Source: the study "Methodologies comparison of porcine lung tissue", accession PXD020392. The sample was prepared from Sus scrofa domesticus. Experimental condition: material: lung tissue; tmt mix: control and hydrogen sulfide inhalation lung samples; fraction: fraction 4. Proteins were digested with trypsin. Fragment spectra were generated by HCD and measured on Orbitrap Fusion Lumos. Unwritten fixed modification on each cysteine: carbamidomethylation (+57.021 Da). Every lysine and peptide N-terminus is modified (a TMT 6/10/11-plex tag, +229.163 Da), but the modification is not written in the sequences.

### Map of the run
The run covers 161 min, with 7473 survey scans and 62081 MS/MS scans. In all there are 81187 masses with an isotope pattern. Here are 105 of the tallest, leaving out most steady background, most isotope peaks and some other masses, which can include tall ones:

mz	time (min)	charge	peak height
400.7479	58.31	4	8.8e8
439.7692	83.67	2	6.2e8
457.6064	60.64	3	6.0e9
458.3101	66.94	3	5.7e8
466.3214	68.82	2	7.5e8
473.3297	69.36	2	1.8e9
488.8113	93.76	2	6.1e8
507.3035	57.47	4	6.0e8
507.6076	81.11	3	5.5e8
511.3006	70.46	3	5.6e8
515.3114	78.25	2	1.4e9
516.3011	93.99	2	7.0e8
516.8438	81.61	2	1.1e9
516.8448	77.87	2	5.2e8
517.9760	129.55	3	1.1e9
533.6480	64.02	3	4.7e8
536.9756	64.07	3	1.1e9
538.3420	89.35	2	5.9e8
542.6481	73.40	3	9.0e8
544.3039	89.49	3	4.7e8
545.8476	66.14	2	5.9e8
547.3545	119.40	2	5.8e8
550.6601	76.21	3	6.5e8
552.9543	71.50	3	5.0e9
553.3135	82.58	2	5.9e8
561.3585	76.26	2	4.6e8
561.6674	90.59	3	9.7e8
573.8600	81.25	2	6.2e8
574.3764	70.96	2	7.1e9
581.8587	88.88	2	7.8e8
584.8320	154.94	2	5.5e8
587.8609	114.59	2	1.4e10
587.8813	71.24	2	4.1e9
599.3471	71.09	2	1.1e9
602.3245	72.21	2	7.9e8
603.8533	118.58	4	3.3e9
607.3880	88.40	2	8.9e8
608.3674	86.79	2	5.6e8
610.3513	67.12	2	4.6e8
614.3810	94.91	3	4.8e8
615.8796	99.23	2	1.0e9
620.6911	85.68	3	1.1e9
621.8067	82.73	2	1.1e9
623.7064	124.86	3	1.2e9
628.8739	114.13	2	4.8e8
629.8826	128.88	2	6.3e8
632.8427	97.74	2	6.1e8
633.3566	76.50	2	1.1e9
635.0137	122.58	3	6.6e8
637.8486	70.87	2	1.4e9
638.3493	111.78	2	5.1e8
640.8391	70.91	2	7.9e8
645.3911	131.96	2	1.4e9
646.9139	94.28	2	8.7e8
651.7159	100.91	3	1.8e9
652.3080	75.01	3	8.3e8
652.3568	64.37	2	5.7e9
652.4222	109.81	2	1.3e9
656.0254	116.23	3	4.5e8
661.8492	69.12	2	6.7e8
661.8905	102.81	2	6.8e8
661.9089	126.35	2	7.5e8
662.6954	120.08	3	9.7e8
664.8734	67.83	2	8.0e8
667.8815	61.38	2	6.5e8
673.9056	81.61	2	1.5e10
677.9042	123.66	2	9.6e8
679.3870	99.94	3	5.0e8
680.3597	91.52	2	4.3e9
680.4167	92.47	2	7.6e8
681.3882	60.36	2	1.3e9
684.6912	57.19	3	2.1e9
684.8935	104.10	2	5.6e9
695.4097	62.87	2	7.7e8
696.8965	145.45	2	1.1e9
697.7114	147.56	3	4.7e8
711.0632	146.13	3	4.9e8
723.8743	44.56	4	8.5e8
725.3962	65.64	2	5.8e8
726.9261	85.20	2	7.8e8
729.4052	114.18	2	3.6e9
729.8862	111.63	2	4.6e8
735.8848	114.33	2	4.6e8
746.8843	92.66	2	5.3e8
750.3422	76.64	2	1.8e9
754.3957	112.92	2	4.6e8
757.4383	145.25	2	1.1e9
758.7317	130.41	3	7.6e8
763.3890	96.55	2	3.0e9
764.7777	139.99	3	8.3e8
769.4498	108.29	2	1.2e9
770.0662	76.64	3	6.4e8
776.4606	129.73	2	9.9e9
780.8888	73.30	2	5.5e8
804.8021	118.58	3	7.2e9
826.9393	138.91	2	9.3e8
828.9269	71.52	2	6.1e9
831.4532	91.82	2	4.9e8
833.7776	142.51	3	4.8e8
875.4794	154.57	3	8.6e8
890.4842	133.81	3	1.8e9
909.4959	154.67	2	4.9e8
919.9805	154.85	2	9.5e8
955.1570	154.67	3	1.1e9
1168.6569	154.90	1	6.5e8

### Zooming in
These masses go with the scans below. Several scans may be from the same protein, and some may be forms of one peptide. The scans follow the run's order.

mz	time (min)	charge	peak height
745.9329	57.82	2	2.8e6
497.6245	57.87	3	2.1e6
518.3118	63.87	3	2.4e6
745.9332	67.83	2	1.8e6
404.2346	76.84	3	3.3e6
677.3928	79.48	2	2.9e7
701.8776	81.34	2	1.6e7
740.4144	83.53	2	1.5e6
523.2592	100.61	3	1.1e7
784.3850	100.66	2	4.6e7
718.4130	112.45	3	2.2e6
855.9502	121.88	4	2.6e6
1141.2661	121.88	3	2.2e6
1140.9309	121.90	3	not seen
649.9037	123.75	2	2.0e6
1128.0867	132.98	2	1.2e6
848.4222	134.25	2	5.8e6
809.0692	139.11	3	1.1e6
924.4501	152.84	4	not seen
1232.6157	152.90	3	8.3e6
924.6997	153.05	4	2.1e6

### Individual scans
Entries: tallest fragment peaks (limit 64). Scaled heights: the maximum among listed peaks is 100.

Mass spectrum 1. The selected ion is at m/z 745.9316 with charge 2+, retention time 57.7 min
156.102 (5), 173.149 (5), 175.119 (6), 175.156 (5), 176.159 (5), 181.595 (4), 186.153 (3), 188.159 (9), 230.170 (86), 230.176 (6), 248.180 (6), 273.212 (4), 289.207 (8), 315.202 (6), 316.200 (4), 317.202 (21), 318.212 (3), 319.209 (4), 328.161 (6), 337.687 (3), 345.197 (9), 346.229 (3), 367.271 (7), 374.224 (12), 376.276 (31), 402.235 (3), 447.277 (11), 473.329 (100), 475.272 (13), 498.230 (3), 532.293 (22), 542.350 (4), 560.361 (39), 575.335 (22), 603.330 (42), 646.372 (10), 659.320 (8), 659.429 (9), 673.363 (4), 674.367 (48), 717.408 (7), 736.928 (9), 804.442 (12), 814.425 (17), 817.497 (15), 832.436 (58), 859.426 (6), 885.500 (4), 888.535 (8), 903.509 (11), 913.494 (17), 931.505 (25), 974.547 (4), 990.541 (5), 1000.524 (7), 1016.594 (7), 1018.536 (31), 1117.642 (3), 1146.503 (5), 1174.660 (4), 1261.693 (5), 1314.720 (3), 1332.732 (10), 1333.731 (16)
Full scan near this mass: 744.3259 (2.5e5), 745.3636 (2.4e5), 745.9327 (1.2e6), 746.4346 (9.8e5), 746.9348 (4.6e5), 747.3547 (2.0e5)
Peak assignments: y1 +K (376.28), y2 +P (473.33), y3 +S (560.36), y4 +V (659.43), y6 +AS (817.50), y7 +A (888.54), y9 +GA (1016.59), y10 +T (1117.64), y11 +G (1174.66), b1 +S (317.20), b2 +G (374.22), b3 +T (475.27), b4 +G (532.29), b5 +A (603.33), b6 +A (674.37), b8 +AS (832.44), b9 +V (931.51), b10 +S (1018.54), y3-H2O (542.35), b8-H2O (814.43), b9-H2O (913.49), b10-H2O (1000.52), a1 (289.21), a2 (346.23), a3 (447.28), a5 (575.34), a6 (646.37), a8 (804.44), a9 (903.51), a10 (990.54), precursor-H2O²⁺ (736.93), cleaved tag (230.17)
First choice: SGTGAAASVSPK 0.99
From: protein-histidine N-methyltransferase (SETD3, A0A8D1YI27)

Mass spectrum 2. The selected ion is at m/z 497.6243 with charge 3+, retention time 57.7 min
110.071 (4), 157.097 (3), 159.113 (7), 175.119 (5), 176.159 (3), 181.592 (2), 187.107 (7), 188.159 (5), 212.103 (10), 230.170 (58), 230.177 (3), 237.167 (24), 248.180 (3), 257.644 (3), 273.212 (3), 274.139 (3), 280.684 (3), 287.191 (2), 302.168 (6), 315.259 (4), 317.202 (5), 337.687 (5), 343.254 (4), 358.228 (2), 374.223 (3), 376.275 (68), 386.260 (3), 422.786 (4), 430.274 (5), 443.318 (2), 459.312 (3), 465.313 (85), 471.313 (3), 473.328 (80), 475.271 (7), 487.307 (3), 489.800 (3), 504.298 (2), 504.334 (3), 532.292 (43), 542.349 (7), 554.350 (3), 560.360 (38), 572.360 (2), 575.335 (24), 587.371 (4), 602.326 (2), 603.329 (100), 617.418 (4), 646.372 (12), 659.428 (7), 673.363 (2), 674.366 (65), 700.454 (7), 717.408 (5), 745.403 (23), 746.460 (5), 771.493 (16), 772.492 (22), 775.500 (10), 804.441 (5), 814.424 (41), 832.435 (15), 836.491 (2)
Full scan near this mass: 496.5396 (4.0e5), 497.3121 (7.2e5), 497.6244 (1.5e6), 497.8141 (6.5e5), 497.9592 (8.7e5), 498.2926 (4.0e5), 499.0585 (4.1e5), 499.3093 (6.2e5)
The same neutral mass as scan 1, in a different charge state and at about the same time. Shared peaks include that scan's b4, b5, b6, b8, y1, y2, y3 and y4.
Peak assignments: y1 +K (376.28), y2 +P (473.33), y2²⁺ (237.17), y3 +S (560.36), y3²⁺ (280.68), y4 +V (659.43), y5 +S (746.46), b1 +S (317.20), b2 +G (374.22), b3 +T (475.27), b4 +G (532.29), b5 +A (603.33), b6 +A (674.37), b7 +A (745.40), b8 +S (832.44), y3-H2O (542.35), b8-H2O (814.42), a4 (504.30), a5 (575.34), a6 (646.37), a7 (717.41), a8 (804.44), internal SV-CO (159.11), internal SV (187.11), internal SVS (274.14), cleaved tag (230.17)
First choice: SGTGAAASVSPK 0.99
From: protein-histidine N-methyltransferase (SETD3, A0A8D1YI27)

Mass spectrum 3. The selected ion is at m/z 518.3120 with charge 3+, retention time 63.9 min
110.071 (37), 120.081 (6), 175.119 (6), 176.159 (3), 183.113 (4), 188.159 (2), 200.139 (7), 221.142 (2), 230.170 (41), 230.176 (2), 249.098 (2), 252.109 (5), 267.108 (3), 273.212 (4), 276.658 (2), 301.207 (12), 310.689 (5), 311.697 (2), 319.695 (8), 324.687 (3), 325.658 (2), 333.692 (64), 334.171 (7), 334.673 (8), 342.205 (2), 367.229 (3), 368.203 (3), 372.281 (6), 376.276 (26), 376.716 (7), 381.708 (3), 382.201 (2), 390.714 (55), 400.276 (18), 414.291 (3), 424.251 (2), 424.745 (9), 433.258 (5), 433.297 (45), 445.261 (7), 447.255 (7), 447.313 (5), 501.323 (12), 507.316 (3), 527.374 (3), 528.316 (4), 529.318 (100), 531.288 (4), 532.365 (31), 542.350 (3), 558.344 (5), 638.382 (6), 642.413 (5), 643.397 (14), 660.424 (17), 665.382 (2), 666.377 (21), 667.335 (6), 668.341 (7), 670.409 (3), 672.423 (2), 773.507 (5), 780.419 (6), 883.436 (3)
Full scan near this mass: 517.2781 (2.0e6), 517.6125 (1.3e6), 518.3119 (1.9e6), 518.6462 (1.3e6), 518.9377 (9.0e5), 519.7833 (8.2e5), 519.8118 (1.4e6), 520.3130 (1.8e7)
Peak assignments: y1 +K (376.28), y2 +G (433.30), y3 +V (532.37), y4 +Q (660.42), y5 +I (773.51), y7³⁺ +HN (342.21), b1 +A (301.21), b2 +V (400.28), b3 +E (529.32), b4 +H (666.38), b4²⁺ (333.69), b5 +N (780.42), b5²⁺ (390.71), b6²⁺ +I (447.26), y4-H2O (642.41), y4-NH3 (643.40), b4-H2O²⁺ (324.69), b5-H2O²⁺ (381.71), b5-NH3²⁺ (382.20), a1 (273.21), a2 (372.28), a3 (501.32), a4 (638.38), internal EH-H2O (249.10), internal HN (252.11), internal EH (267.11), Imm-H (110.07), cleaved tag (230.17)
First choice: AVEHNIQVGK 0.99
From: Serine/threonine-protein kinase SMG1 (SMG1, A0A0B8RZ42)

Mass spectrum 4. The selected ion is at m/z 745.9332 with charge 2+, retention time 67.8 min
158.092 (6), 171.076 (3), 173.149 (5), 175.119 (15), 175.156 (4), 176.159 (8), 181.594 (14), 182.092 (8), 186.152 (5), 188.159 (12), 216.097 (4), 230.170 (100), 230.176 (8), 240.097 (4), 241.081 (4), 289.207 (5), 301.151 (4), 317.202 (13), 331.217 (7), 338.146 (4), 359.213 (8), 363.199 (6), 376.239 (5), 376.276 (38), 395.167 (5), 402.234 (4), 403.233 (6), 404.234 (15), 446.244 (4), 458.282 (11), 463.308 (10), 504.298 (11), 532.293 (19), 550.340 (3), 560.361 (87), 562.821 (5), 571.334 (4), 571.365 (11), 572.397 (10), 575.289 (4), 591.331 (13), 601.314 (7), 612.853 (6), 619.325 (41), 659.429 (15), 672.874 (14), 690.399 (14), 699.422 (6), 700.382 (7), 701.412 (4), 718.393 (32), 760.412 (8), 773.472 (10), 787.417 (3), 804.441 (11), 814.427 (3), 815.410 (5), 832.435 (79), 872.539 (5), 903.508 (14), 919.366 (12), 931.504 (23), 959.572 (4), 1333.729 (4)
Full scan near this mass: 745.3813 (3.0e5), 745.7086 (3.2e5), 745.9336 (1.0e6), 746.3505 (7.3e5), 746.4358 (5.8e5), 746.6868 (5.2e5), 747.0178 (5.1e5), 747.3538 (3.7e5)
Same neutral mass as scan 2, in a different charge state, but 10 min later. The peaks in common include scan 2's b1, b4, b8, y1, y3 and y4.
Peak assignments: y1 +K (376.28), y3 +SP (560.36), y4 +V (659.43), y8 (959.57), b1 +S (317.20), b4 +GTG (532.29), b8 (832.44), b9 +V (931.50), b8-H2O (814.43), a1 (289.21), a4 (504.30), a8 (804.44), a9 (903.51), internal GTG (216.10), internal TGAA (301.15), cleaved tag (230.17)
First choice: SGTGAAASVSPK 0.75 / SGTGAAASVPSK 0.10
The order of two neighbouring residues is in doubt.
From: protein-histidine N-methyltransferase (SETD3, A0A8D1YI27), if the peptide is right

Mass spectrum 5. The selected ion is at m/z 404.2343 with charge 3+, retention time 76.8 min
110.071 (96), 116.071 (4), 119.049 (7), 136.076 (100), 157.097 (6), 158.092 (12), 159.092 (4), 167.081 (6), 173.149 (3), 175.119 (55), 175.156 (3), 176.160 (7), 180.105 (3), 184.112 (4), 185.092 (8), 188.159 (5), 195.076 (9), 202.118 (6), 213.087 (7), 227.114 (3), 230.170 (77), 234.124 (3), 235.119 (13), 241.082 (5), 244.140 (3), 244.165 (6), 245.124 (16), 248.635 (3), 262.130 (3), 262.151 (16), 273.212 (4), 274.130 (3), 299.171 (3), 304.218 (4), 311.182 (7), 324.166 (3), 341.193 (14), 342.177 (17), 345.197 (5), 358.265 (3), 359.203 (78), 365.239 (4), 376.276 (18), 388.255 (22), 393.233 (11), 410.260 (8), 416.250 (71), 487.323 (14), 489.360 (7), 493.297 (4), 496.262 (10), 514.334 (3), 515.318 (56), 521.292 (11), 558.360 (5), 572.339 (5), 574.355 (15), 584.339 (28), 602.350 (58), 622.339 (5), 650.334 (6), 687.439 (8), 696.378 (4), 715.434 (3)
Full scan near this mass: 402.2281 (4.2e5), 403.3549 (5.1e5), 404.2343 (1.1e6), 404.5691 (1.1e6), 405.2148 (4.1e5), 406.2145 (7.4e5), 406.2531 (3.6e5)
Peak assignments: y1 +R (175.12), y2 +S (262.15), y3 +P (359.20), y3²⁺ (180.11), y4 +H (496.26), y4²⁺ (248.64), y6 +SL (696.38), b1 +W (416.25), b2 +V (515.32), b3 +S (602.35), b4 +L (715.43), y1-NH3 (158.09), y2-H2O (244.14), y2-NH3 (245.12), y3-H2O (341.19), y3-NH3 (342.18), b3-H2O (584.34), a1 (388.26), a2 (487.32), a3 (574.36), a4 (687.44), internal PS-CO (157.10), internal PS-H2O (167.08), internal PS (185.09), internal HP (235.12), Imm-H (110.07), Imm-W (159.09), cleaved tag (230.17)
First choice: WVSLHPSR 0.99
From: Complement factor H (CFH, A0A8D0X6H7)

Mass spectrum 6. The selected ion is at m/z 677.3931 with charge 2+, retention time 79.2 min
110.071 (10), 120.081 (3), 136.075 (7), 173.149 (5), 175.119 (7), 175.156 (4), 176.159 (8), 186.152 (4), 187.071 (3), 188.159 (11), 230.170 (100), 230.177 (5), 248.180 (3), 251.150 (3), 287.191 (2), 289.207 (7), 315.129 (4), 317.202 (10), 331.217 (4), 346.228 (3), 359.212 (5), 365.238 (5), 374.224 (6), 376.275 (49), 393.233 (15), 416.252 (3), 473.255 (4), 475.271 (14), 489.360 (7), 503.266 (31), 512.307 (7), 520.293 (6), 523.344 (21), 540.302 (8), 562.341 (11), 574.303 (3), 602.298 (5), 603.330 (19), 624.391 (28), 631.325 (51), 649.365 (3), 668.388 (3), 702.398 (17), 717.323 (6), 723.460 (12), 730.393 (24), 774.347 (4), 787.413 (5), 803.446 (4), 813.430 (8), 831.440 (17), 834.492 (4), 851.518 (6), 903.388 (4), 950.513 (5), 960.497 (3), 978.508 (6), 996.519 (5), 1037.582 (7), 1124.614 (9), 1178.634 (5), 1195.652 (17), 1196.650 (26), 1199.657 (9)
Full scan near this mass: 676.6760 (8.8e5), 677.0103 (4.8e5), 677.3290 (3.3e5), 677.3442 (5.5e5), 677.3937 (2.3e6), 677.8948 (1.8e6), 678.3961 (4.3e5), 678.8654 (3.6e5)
Peak assignments: y1 +K (376.28), y2 +F (523.34), y3 +T (624.39), y4 +V (723.46), y5 +Q (851.52), y7 +GE (1037.58), b1 +S (317.20), b2 +G (374.22), b3 +E (503.27), b4 +Q (631.33), b5 +V (730.39), b6 +T (831.44), b7 +F (978.51), y5-NH3 (834.49), b6-H2O (813.43), b7-H2O (960.50), a1 (289.21), a2 (346.23), a3 (475.27), a4 (603.33), a5 (702.40), a6 (803.45), a7 (950.51), precursor-H2O²⁺ (668.39), internal GE (187.07), internal GEQ (315.13), Imm-F (120.08), cleaved tag (230.17)
First choice: SGEQVTFK 0.99
From: Complement factor H (CFH, A0A8D0X6H7)

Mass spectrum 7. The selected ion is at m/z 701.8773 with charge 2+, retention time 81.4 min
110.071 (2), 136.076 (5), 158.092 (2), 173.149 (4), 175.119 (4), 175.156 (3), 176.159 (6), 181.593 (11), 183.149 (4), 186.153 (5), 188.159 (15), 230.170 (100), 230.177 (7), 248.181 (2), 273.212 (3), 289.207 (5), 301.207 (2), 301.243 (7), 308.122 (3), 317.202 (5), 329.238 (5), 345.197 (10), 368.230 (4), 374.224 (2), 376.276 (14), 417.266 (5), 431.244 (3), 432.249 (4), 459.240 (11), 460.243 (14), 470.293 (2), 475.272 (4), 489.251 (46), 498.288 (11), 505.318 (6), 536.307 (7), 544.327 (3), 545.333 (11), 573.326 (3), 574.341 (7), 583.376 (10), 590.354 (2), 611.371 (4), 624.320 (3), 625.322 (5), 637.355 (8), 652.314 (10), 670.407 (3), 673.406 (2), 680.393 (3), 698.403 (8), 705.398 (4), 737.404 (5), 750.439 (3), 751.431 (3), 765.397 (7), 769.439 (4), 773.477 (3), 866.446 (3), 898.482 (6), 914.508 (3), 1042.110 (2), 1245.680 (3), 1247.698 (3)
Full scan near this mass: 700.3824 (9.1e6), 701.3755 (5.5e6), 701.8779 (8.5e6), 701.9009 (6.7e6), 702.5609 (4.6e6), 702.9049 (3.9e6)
Peak assignments: y1 +K (376.28), y2 +C (536.31), y3 +T (637.36), y4 +L (750.44), b1 +S (317.20), b2 +G (374.22), b3 +D (489.25), b4 +Y (652.31), b5 +L (765.40), b6 +T (866.45), a1 (289.21), a4 (624.32), a5 (737.40), Imm-Y (136.08), cleaved tag (230.17), a4 13C (625.32)
First choice: SGDYLTCK isolated at M+1 0.99
From: Complement factor H (CFH, A0A8D0X6H7)

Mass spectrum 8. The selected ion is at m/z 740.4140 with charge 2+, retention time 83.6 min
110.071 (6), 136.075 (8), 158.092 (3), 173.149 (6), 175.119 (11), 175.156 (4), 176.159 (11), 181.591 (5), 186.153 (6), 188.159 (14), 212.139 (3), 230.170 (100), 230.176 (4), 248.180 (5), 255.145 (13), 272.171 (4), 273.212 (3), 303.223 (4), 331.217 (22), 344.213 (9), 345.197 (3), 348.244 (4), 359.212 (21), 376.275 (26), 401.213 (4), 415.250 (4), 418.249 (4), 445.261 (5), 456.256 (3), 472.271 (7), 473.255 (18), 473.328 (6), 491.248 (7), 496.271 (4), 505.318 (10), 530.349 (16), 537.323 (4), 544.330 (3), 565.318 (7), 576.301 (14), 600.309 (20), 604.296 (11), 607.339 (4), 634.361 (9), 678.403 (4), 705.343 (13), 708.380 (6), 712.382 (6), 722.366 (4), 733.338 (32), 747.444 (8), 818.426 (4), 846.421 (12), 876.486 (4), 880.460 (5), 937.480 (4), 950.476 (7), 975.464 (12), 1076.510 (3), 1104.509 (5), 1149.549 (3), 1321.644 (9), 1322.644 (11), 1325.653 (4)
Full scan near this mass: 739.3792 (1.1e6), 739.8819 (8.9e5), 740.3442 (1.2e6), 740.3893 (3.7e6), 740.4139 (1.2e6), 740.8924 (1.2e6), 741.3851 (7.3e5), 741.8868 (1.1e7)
Peak assignments: y1 +K (376.28), y2 +P (473.33), y3 +G (530.35), b1 +N (344.21), b2 +A (415.25), b3 +G (472.27), b5 +YS (722.37), b7 +LD (950.48), y7-NH3²⁺ (496.27), b5-NH3 (705.34), b6-NH3 (818.43), Imm-Y (136.08), cleaved tag (230.17)
First choice: NAGYSLDGPK 0.99
From: Complement factor H (CFH, A0A8D0X6H7)

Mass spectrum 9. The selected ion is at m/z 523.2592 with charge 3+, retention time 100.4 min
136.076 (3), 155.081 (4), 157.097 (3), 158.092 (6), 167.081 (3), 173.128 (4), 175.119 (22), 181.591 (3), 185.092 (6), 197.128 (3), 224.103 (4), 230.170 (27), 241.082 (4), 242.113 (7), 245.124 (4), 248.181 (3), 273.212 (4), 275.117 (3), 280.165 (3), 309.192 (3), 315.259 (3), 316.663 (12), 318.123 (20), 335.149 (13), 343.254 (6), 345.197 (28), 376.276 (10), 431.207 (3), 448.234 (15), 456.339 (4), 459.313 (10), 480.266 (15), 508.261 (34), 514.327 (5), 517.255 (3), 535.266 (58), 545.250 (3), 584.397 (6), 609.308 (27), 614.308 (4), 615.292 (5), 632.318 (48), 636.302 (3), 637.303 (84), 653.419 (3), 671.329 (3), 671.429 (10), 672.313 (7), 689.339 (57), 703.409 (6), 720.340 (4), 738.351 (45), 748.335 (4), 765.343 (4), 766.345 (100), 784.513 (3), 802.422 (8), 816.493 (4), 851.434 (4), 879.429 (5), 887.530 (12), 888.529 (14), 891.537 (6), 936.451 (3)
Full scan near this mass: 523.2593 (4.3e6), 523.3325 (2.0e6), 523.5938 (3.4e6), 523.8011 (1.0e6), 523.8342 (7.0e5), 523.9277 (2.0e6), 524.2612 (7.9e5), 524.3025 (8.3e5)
Peak assignments: y1 +R (175.12), y2 +C (335.15), y3 +I (448.23), y4 +S (535.27), y5 +P (632.32), y5²⁺ (316.66), y6 +G (689.34), y7 +I (802.42), b1 +D (345.20), b2 +Y (508.26), b3 +E (637.30), b4 +E (766.35), b5 +I (879.43), b6 +G (936.45), y1-NH3 (158.09), y2-NH3 (318.12), y3-NH3 (431.21), y5-H2O (614.31), y5-NH3 (615.29), y6-H2O (671.33), y6-NH3 (672.31), b4-H2O (748.34), a2 (480.27), a3 (609.31), a4 (738.35), a5 (851.43), precursor-H2O³⁺ (517.26), internal GP (155.08), internal PS-CO (157.10), internal PS-H2O (167.08), internal PS (185.09), internal GPS-H2O (224.10), internal GPS (242.11), Imm-Y (136.08), cleaved tag (230.17)
First choice: DYEEIGPSICR 0.99
From: Actin-related protein 3 (ACTR3, A0A0B8RZS4)

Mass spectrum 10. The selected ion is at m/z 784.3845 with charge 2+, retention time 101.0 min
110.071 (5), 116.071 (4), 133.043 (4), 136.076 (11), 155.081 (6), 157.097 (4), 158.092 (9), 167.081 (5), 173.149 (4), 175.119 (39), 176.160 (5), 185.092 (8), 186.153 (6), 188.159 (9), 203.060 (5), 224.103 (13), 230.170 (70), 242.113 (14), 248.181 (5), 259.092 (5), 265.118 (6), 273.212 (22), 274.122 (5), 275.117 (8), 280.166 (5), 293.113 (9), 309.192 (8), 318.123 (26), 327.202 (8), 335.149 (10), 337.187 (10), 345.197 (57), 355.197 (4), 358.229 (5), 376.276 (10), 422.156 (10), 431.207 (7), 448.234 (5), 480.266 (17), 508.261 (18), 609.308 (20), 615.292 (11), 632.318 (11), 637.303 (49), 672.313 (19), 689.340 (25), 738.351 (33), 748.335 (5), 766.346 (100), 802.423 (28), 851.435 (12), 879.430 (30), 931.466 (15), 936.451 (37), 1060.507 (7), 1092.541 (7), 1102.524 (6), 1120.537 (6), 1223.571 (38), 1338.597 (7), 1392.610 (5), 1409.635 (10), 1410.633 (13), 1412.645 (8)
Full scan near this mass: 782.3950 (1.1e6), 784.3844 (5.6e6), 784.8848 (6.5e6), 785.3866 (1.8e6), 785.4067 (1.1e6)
The same neutral mass as scan 9, in a different charge state. Recurring here: that scan's b5, b6, y1, y2, y3, y5, y6 and y7.
Peak assignments: y1 +R (175.12), y2 +C (335.15), y3 +I (448.23), y5 +PS (632.32), y6 +G (689.34), y7 +I (802.42), y8 +E (931.47), y9 +E (1060.51), y10 +Y (1223.57), b1 +D (345.20), b2 +Y (508.26), b3 +E (637.30), b4 +E (766.35), b5 +I (879.43), b6 +G (936.45), b8 +PS (1120.54), y1-NH3 (158.09), y2-NH3 (318.12), y3-NH3 (431.21), y5-NH3 (615.29), y6-NH3 (672.31), b4-H2O (748.34), b8-H2O (1102.52), a2 (480.27), a3 (609.31), a4 (738.35), a5 (851.44), a8 (1092.54), internal GP (155.08), internal PS-CO (157.10), internal PS-H2O (167.08), internal PS (185.09), internal GPS-H2O (224.10), internal GPS (242.11), internal EE (259.09), internal YE-CO (265.12), internal IC (274.12), internal YE (293.11), internal IGPS (355.20), internal YEE (422.16), Imm-C(cam) (133.04), Imm-Y (136.08), cleaved tag (230.17)
First choice: DYEEIGPSICR 0.99
From: Actin-related protein 3 (ACTR3, A0A0B8RZS4)

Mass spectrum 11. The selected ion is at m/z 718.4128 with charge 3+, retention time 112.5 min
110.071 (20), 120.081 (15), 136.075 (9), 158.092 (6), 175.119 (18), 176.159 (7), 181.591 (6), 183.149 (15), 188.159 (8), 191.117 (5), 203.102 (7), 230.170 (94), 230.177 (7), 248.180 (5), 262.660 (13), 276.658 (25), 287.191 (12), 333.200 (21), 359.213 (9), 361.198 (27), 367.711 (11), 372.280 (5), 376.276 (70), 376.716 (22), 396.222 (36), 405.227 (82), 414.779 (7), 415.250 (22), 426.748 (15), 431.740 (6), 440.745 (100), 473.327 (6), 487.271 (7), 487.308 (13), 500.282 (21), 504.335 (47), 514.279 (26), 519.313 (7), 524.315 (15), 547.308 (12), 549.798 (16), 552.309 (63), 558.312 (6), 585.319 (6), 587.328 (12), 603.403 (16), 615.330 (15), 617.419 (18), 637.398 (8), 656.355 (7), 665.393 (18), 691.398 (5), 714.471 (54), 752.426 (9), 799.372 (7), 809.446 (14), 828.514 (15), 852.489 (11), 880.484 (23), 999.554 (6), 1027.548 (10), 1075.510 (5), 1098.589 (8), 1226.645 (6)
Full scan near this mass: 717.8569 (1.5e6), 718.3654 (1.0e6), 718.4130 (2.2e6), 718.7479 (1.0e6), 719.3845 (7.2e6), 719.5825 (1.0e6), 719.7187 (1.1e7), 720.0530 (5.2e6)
Peak assignments: y1 +K (376.28), y2 +Q (504.34), y3 +L (617.42), y4 +P (714.47), y5 +N (828.51), b1 +G (287.19), b2 +Q (415.25), b3 +H (552.31), b3²⁺ (276.66), b4 +L (665.39), b4²⁺ (333.20), b5 +S (752.43), b5²⁺ (376.72), b6 +G (809.45), b6²⁺ (405.23), b7 +A (880.48), b7²⁺ (440.75), b8 +F (1027.55), b8²⁺ (514.28), b9 +A (1098.59), b9²⁺ (549.80), b10 +Q (1226.65), y2-NH3 (487.31), b5-H2O²⁺ (367.71), b6-H2O²⁺ (396.22), b7-H2O²⁺ (431.74), a3 (524.32), a4 (637.40), a7 (852.49), a8 (999.55), Imm-H (110.07), Imm-F (120.08), cleaved tag (230.17)
First choice: GQHLSGAFAQVNPLQK 0.99
From: glutathione transferase (LOC100153094, A0A8D1CJ96)

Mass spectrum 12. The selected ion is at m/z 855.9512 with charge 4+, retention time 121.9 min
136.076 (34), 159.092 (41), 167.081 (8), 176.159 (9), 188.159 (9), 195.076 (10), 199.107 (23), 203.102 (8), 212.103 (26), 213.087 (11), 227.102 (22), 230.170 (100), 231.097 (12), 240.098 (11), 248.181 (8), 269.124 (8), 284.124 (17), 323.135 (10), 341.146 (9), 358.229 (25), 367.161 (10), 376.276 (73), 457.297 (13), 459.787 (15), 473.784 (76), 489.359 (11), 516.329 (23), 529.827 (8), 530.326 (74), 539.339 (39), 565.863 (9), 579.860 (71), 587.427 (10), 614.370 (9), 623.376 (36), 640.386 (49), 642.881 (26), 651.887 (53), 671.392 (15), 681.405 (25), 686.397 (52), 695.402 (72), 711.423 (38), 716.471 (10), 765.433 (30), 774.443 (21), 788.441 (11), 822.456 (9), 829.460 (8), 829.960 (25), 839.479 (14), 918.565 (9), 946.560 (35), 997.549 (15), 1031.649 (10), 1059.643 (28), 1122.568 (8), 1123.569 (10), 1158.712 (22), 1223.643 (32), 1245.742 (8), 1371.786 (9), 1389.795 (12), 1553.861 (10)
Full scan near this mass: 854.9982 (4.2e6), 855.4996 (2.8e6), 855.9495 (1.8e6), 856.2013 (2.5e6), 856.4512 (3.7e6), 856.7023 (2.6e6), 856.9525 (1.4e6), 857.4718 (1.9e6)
Peak assignments: y1 +K (376.28), y2 +Y (539.34), y3 +T (640.39), y4 +A (711.42), y5 +Q (839.48), y7 +GT (997.55), y9 +PE (1223.64), b1 +K (587.43), b2 +E (716.47), b4 +TE (946.56), b4²⁺ (473.78), b5 +I (1059.64), b5²⁺ (530.33), b6 +V (1158.71), b6²⁺ (579.86), b7 +S (1245.74), b7²⁺ (623.38), b8²⁺ +G (651.89), b9 +S (1389.80), b9²⁺ (695.40), b10²⁺ +W (788.44), y5-NH3 (822.46), b7-H2O²⁺ (614.37), b8-H2O²⁺ (642.88), b9-H2O (1371.79), b9-H2O²⁺ (686.40), b11-H2O²⁺ (829.96), a4 (918.57), a5 (1031.65), internal PE-CO (199.11), internal ET-CO (203.10), internal ET-H2O (213.09), internal PE (227.10), internal ET (231.10), internal PEG (284.12), Imm-Y (136.08), Imm-W (159.09), cleaved tag (230.17)
First choice: KETEIVSGSWTEQTYPEGTQATYK 0.99
From: Complement factor H (CFH, A0A8D0X6H7)

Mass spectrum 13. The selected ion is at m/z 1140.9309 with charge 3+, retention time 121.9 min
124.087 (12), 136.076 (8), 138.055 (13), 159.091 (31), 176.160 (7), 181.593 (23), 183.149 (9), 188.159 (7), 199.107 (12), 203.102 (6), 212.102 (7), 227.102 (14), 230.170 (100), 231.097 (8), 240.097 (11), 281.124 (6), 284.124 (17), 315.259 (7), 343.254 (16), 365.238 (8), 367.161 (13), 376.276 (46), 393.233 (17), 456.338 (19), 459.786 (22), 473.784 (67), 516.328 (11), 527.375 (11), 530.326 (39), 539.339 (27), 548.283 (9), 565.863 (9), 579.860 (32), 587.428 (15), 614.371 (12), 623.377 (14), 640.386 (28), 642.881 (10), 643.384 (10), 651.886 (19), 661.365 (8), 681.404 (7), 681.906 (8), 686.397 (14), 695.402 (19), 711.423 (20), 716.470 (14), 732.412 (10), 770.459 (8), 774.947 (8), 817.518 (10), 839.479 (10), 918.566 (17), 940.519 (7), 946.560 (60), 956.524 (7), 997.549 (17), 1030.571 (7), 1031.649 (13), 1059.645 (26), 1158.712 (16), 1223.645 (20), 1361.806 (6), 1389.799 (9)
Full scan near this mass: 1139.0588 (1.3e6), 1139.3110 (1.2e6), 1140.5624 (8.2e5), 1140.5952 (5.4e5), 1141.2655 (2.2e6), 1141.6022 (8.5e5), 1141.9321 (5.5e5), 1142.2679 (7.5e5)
Same neutral mass as scan 12, at another charge and at about the same time. The peaks in common include scan 12's b9²⁺, y1, y2, y3, y4, y5, y7 and y9.
Peak assignments: y1 +K (376.28), y2 +Y (539.34), y3 +T (640.39), y4 +A (711.42), y5 +Q (839.48), y7 +GT (997.55), y9 +PE (1223.65), b1 +K (587.43), b2 +E (716.47), b3 +T (817.52), b4 +E (946.56), b4²⁺ (473.78), b5 +I (1059.65), b5²⁺ (530.33), b6 +V (1158.71), b6²⁺ (579.86), b7²⁺ +S (623.38), b8²⁺ +G (651.89), b9 +S (1389.80), b9²⁺ (695.40), b7-H2O²⁺ (614.37), b8-H2O²⁺ (642.88), b9-H2O²⁺ (686.40), a4 (918.57), a5 (1031.65), a9 (1361.81), internal PE-CO (199.11), internal ET-CO (203.10), internal PE (227.10), internal ET (231.10), internal PEG (284.12), Imm-Y (136.08), Imm-W (159.09), cleaved tag (230.17), b8-H2O²⁺ 13C (643.38)
First choice: KETEIVSGSWTEQTYPEGTQATYK 0.99
From: Complement factor H (CFH, A0A8D0X6H7)

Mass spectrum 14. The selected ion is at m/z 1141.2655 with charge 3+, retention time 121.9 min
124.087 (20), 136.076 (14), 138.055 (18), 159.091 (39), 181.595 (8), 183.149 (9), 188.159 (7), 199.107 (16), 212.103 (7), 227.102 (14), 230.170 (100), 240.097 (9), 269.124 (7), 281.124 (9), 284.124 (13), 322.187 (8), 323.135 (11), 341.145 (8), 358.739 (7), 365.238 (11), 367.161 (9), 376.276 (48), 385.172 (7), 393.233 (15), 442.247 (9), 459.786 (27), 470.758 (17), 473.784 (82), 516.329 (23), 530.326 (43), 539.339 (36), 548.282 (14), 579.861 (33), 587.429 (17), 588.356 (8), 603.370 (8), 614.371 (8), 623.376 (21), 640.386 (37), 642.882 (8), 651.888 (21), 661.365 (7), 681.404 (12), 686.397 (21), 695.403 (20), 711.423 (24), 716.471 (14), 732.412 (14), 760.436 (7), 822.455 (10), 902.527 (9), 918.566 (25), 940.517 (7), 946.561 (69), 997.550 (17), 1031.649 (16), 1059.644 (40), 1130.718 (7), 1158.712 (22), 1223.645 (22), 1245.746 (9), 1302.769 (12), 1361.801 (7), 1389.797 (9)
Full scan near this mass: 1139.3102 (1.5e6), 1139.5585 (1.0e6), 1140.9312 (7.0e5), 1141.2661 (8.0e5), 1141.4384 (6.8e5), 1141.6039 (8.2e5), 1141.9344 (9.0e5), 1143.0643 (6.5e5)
Peak assignments: y1 +K (376.28), y2 +Y (539.34), y3 +T (640.39), y4 +A (711.42), y7 +GTQ (997.55), y9 +PE (1223.65), b1 +K (587.43), b2 +E (716.47), b2²⁺ (358.74), b4 +TE (946.56), b4²⁺ (473.78), b5 +I (1059.64), b5²⁺ (530.33), b6 +V (1158.71), b6²⁺ (579.86), b7 +S (1245.75), b7²⁺ (623.38), b8 +G (1302.77), b8²⁺ (651.89), b9 +S (1389.80), b9²⁺ (695.40), y5-NH3 (822.46), b7-H2O²⁺ (614.37), b8-H2O²⁺ (642.88), b9-H2O²⁺ (686.40), a4 (918.57), a5 (1031.65), a6 (1130.72), a9 (1361.80), internal PE-CO (199.11), internal PE (227.10), internal PEG (284.12), internal PEGT (385.17), Imm-Y (136.08), Imm-W (159.09), cleaved tag (230.17)
First choice: KETEIVSGSWTEQTYPEGTQATYK isolated at M+1 0.99
From: Complement factor H (CFH, A0A8D0X6H7)

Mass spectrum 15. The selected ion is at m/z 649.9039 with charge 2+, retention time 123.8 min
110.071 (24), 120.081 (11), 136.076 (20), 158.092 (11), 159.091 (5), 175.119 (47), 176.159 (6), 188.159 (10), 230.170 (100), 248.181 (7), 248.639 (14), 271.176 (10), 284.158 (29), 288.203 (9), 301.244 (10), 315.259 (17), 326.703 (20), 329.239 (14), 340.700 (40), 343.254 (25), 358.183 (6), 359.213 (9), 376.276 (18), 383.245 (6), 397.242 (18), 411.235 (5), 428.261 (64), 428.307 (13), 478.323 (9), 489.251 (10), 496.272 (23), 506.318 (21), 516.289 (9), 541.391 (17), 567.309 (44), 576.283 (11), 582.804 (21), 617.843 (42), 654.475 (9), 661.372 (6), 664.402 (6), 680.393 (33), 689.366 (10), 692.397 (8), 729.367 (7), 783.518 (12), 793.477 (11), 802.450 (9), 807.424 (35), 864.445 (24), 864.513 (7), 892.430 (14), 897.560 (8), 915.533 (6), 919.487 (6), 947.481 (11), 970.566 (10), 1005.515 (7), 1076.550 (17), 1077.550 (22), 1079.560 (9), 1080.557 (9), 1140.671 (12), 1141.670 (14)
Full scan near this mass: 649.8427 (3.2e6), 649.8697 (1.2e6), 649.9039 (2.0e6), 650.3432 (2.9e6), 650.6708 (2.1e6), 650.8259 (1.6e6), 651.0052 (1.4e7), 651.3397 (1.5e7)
Peak assignments: y1 +R (175.12), y4 +NLN (516.29), y8 (970.57), b1 +V (329.24), b2 +V (428.31), b3 +L (541.39), b4 +L (654.48), b5 +E (783.52), b6 +N (897.56), y1-NH3 (158.09), a1 (301.24), cleaved tag (230.17)
First choice: VVLLENLNR 0.85
From: Cullin-9 (CUL9, A0A8D1W2G5)
Likely interfering peptide: SGDSLLLLHHGDFSAEEVFHR, 4+, precursor 649.58. Ions: b3 (489.25), b4 (576.28), b5 (689.37), b6 (802.45), b7 (915.53)

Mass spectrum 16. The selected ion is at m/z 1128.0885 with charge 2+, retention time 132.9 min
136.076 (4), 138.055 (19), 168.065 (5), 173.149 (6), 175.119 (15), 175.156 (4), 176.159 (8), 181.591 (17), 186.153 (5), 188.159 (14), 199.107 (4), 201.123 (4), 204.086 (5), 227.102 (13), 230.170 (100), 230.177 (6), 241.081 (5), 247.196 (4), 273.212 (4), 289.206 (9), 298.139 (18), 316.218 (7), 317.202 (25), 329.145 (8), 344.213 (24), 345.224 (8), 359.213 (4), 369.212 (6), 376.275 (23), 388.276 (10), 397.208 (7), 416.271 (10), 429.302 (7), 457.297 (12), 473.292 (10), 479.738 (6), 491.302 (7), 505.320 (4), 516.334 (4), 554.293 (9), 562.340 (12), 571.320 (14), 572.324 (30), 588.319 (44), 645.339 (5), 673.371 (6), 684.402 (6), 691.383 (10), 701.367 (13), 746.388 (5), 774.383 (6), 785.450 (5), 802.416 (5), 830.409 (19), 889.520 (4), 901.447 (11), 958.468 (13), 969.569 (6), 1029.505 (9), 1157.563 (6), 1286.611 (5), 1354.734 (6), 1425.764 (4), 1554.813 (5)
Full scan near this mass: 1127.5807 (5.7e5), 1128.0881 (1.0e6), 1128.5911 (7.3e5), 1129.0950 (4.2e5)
Peak assignments: y1 +R (175.12), y3 +AV (345.22), y5 +PE (571.32), y6 +L (684.40), y7 +T (785.45), y9 +AL (969.57), y13 (1354.73), y14 +A (1425.76), y15 +E (1554.81), b1 +N (344.21), b2 +L (457.30), b3 +D (572.32), b4 +E (701.37), b5 +E (830.41), b6 +A (901.45), b7 +G (958.47), b8 +A (1029.51), b9 +Q (1157.56), b10 +E (1286.61), y5-NH3 (554.29), a1 (316.22), a2 (429.30), a4 (673.37), a5 (802.42), internal PEA (298.14), internal AQE (329.15), internal PEAV (397.21), cleaved tag (230.17)
First choice: NLDEEAGAQEALTLPEAVR 0.99
From: protein-histidine N-methyltransferase (SETD3, A0A8D1YI27)

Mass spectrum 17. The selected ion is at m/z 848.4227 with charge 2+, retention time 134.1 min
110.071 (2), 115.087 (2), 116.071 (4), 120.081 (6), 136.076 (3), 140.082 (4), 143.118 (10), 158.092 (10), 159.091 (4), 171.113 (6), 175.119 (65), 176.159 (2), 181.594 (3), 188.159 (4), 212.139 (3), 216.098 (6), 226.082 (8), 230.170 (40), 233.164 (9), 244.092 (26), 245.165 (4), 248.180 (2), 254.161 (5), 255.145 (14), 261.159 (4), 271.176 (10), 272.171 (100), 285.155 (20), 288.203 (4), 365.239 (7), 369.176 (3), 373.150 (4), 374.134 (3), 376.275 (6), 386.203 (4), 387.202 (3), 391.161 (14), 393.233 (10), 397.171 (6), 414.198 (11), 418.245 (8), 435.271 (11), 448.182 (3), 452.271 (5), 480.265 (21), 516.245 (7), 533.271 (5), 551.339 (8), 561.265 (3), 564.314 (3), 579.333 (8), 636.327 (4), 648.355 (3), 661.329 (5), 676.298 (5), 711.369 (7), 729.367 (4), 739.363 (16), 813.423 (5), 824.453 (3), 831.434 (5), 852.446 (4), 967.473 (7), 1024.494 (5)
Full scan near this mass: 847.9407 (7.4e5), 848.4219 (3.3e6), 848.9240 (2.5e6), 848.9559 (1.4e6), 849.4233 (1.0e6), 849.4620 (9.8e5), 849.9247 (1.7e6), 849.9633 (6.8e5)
Peak assignments: y1 +R (175.12), y2 +P (272.17), y3 +D (387.20), y6 +GVW (729.37), b1 +Y (393.23), b2 +S (480.27), b3 +V (579.33), b4 +C (739.36), b5 +I (852.45), b6 +N[+0.9840] (967.47), b7 +G (1024.49), y1-NH3 (158.09), y2-H2O (254.16), y2-NH3 (255.15), a1 (365.24), a2 (452.27), a3 (551.34), a4 (711.37), a5 (824.45), Imm-Y (136.08), Imm-W (159.09), cleaved tag (230.17)
First choice: YSVCIN[+0.9840]GVWDPR 0.90
From: Complement factor H (CFH, A0A8D0X6H7)

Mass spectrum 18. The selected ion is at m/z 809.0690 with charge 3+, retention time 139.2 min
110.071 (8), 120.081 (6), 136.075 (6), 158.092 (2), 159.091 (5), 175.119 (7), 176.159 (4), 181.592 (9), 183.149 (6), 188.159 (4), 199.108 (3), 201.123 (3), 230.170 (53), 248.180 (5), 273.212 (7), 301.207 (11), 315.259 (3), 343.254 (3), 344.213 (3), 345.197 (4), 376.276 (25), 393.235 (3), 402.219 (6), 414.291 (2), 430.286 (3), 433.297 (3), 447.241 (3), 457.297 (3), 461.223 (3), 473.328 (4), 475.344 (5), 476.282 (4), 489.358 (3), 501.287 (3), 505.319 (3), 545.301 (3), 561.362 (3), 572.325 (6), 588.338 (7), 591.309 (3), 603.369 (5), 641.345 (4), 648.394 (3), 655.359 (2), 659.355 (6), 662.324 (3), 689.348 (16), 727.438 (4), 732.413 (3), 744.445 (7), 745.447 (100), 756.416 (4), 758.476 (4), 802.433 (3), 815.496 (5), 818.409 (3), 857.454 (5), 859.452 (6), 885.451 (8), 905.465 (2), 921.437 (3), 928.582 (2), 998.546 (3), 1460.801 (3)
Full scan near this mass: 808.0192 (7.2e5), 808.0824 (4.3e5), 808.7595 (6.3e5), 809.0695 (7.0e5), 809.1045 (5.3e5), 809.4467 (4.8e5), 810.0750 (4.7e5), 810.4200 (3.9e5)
Peak assignments: y1 +R (175.12), y4 +LTS (476.28), y5 +D (591.31), b1 +N (344.21), b2 +L (457.30), b3 +M (588.34), b6 +M[+15.9949]EG (921.44), y1-NH3 (158.09), cleaved tag (230.17)
First choice: NLMM[+15.9949]EGAASSAGEQLVDLTSR 0.90
From: Serine/threonine-protein kinase SMG1 (SMG1, A0A0B8RZ42)
Likely interfering peptide: ALCDLGPWVK, 2+, precursor 808.97. Ions: y1 (376.28), b2 (414.29), y2 (475.34), b4 (689.35), y4 (758.48), b5 (802.43), y5 (815.50), b6 (859.45), y6 (928.58)

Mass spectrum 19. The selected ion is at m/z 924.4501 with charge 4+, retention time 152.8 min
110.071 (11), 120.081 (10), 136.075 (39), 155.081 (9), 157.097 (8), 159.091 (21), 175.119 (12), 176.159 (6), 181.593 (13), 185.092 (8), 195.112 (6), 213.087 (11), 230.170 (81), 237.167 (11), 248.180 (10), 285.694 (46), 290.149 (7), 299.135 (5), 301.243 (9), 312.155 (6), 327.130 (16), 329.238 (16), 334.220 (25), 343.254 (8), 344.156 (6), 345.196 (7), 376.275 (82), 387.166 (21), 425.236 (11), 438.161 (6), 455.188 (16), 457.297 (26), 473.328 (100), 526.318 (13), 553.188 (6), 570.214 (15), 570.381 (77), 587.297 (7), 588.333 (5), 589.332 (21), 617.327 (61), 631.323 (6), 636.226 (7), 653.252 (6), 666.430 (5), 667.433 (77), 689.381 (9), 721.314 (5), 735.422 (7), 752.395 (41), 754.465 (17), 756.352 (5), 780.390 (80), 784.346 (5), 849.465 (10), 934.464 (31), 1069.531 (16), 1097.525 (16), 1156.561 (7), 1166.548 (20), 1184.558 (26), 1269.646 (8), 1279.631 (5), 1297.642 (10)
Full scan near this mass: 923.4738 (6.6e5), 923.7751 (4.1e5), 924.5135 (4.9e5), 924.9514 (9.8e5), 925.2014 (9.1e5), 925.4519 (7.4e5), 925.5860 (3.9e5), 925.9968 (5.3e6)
Peak assignments: y1 +K (376.28), y2 +P (473.33), y2²⁺ (237.17), y3 +P (570.38), y3²⁺ (285.69), y4 +P (667.43), y4²⁺ (334.22), y5 +S (754.47), b1 +V (329.24), b2 +Q (457.30), b3 +C (617.33), b4 +Y (780.39), b6 +PG (934.46), b7 +Y (1097.53), b8 +S (1184.56), b9 +L (1297.64), b8-H2O (1166.55), b9-H2O (1279.63), a1 (301.24), a3 (589.33), a4 (752.40), a7 (1069.53), a8 (1156.56), a9 (1269.65), internal PG (155.08), internal SP-CO (157.10), internal SP (185.09), internal PP (195.11), internal PD (213.09), internal PDN (327.13), internal PDNQ (455.19), internal PDNQD (570.21), Imm-Y (136.08), Imm-W (159.09), cleaved tag (230.17)
First choice: VQCYPGYSLPDNQDTLLCTENGWSPPPK 0.90
From: Complement factor H (CFH, A0A8D0X6H7)

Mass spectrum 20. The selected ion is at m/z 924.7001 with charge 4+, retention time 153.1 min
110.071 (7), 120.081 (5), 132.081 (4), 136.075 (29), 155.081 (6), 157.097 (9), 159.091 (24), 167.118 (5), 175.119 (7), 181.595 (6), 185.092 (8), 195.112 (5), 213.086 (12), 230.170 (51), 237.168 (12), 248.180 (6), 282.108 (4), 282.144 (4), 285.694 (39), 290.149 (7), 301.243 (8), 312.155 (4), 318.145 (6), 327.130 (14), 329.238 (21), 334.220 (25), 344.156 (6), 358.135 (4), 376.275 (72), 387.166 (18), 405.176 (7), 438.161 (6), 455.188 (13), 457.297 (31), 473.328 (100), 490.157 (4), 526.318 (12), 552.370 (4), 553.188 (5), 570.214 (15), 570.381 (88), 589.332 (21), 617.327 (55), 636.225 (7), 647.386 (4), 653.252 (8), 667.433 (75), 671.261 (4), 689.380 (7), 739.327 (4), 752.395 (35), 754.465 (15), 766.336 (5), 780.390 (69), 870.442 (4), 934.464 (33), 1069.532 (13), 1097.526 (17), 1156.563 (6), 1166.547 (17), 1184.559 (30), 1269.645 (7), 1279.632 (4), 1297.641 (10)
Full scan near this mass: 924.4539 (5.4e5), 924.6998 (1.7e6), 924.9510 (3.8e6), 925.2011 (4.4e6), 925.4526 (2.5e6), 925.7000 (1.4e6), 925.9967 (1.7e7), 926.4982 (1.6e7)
Against scan 19, this peptide measures about 1.00 Da heavier. Shared peaks include that scan's y1, y2, y2²⁺, y3, y3²⁺, y4, y4²⁺ and y5.
Peak assignments: y1 +K (376.28), y2 +P (473.33), y2²⁺ (237.17), y3 +P (570.38), y3²⁺ (285.69), y4 +P (667.43), y4²⁺ (334.22), y5 +S (754.47), b1 +V (329.24), b2 +Q (457.30), b3 +C (617.33), b4 +Y (780.39), b6 +PG (934.46), b7 +Y (1097.53), b8 +S (1184.56), b9 +L (1297.64), y3-H2O (552.37), b8-H2O (1166.55), b9-H2O (1279.63), a1 (301.24), a3 (589.33), a4 (752.40), a7 (1069.53), a8 (1156.56), a9 (1269.65), internal PG (155.08), internal SP-CO (157.10), internal PP-CO (167.12), internal SP (185.09), internal PP (195.11), internal PD (213.09), internal SPP (282.14), internal YPG (318.15), internal PDN (327.13), internal DNQ (358.14), internal PGYS (405.18), internal PDNQ (455.19), internal PDNQD (570.21), internal PDNQDT (671.26), Imm-Y (136.08), Imm-W (159.09), cleaved tag (230.17)
First choice: VQCYPGYSLPDNQDTLLCTEN[+0.9840]GWSPPPK 0.70 / VQCYPGYSLPDN[+0.9840]QDTLLCTENGWSPPPK 0.15
From: Complement factor H (CFH, A0A8D0X6H7)

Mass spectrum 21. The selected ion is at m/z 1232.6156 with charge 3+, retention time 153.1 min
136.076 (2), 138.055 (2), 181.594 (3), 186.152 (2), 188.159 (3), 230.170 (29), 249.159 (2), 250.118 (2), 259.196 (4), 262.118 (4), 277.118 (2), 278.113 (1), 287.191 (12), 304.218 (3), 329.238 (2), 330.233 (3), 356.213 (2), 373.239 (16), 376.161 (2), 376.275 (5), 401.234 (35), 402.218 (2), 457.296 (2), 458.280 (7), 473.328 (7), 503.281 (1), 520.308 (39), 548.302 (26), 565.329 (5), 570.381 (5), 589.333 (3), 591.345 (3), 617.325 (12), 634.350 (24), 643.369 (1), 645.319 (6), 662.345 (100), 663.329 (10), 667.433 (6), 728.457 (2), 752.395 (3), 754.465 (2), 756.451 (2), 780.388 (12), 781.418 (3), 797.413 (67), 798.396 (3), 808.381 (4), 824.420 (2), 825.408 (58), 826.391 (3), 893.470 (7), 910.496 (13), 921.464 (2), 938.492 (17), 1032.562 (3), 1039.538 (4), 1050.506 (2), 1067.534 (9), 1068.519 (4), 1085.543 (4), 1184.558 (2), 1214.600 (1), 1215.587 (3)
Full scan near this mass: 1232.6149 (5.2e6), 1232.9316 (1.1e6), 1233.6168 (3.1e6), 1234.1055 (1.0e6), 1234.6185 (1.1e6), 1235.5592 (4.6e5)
Peak assignments: y1 +K (376.28), y2 +P (473.33), y3 +P (570.38), y4 +P (667.43), y5 +S (754.47), b1 +V (329.24), b2 +Q (457.30), b3 +C (617.33), b4 +Y (780.39), b8 (1184.56), y10-H2O²⁺ (662.35), a3 (589.33), a4 (752.40), Imm-Y (136.08), cleaved tag (230.17)
First choice: VQCYPGYSLPDNQDTLLCTENGWSPPPK isolated at M+1 0.65 / VQCYPGYSLPDNQDTLLCTEN[+0.9840]GWSPPPK 0.15
The extra dalton could be deamidation or an isotope peak.
From: Complement factor H (CFH, A0A8D0X6H7), if the peptide is right

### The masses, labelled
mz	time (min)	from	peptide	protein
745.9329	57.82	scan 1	SGTGAAASVSPK	SETD3
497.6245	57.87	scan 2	SGTGAAASVSPK	SETD3
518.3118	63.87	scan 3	AVEHNIQVGK	SMG1
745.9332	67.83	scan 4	SGTGAAASVSPK (uncertain)	SETD3, if the peptide is right
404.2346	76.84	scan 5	WVSLHPSR	CFH
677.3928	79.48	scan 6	SGEQVTFK	CFH
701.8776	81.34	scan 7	SGDYLTCK isolated at M+1	CFH
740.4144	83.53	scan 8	NAGYSLDGPK	CFH
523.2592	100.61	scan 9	DYEEIGPSICR	ACTR3
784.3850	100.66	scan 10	DYEEIGPSICR	ACTR3
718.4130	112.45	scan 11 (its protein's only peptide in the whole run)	GQHLSGAFAQVNPLQK	glutathione transferase (A0A8D1CJ96) (rests on one peptide)
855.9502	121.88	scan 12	KETEIVSGSWTEQTYPEGTQATYK	CFH
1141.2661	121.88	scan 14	KETEIVSGSWTEQTYPEGTQATYK isolated at M+1	CFH
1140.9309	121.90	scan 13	KETEIVSGSWTEQTYPEGTQATYK	CFH
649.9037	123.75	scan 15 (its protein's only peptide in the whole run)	VVLLENLNR	CUL9 (rests on one peptide)
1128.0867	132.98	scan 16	NLDEEAGAQEALTLPEAVR	SETD3
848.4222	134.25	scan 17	YSVCIN[+0.9840]GVWDPR	CFH
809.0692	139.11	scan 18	NLMM[+15.9949]EGAASSAGEQLVDLTSR	SMG1
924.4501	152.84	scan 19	VQCYPGYSLPDNQDTLLCTENGWSPPPK	CFH
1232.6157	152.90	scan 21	VQCYPGYSLPDNQDTLLCTENGWSPPPK isolated at M+1 (uncertain)	CFH, if the peptide is right
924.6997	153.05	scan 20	VQCYPGYSLPDNQDTLLCTEN[+0.9840]GWSPPPK (uncertain)	CFH

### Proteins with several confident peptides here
- Scans 1, 2 and 16: 2 peptides of protein-histidine N-methyltransferase (SETD3, A0A8D1YI27). These scans cover residues 77-88 and 589-607 of its 660 residues. Scan 4 may belong here too.
- Scans 3 and 18: 2 peptides of Serine/threonine-protein kinase SMG1 (SMG1, A0A0B8RZ42). These scans cover residues 2777-2797 and 3139-3148 of its 3659 residues.
- Scans 5, 6, 7, 8, 12, 13, 14, 17, 19 and 20: 7 peptides of Complement factor H (CFH, A0A8D0X6H7). These scans cover residues 28-51, 71-78, 179-188, 366-373, 412-439, 788-799 and 1016-1023 of its 1485 residues. Scan 21 may belong here too.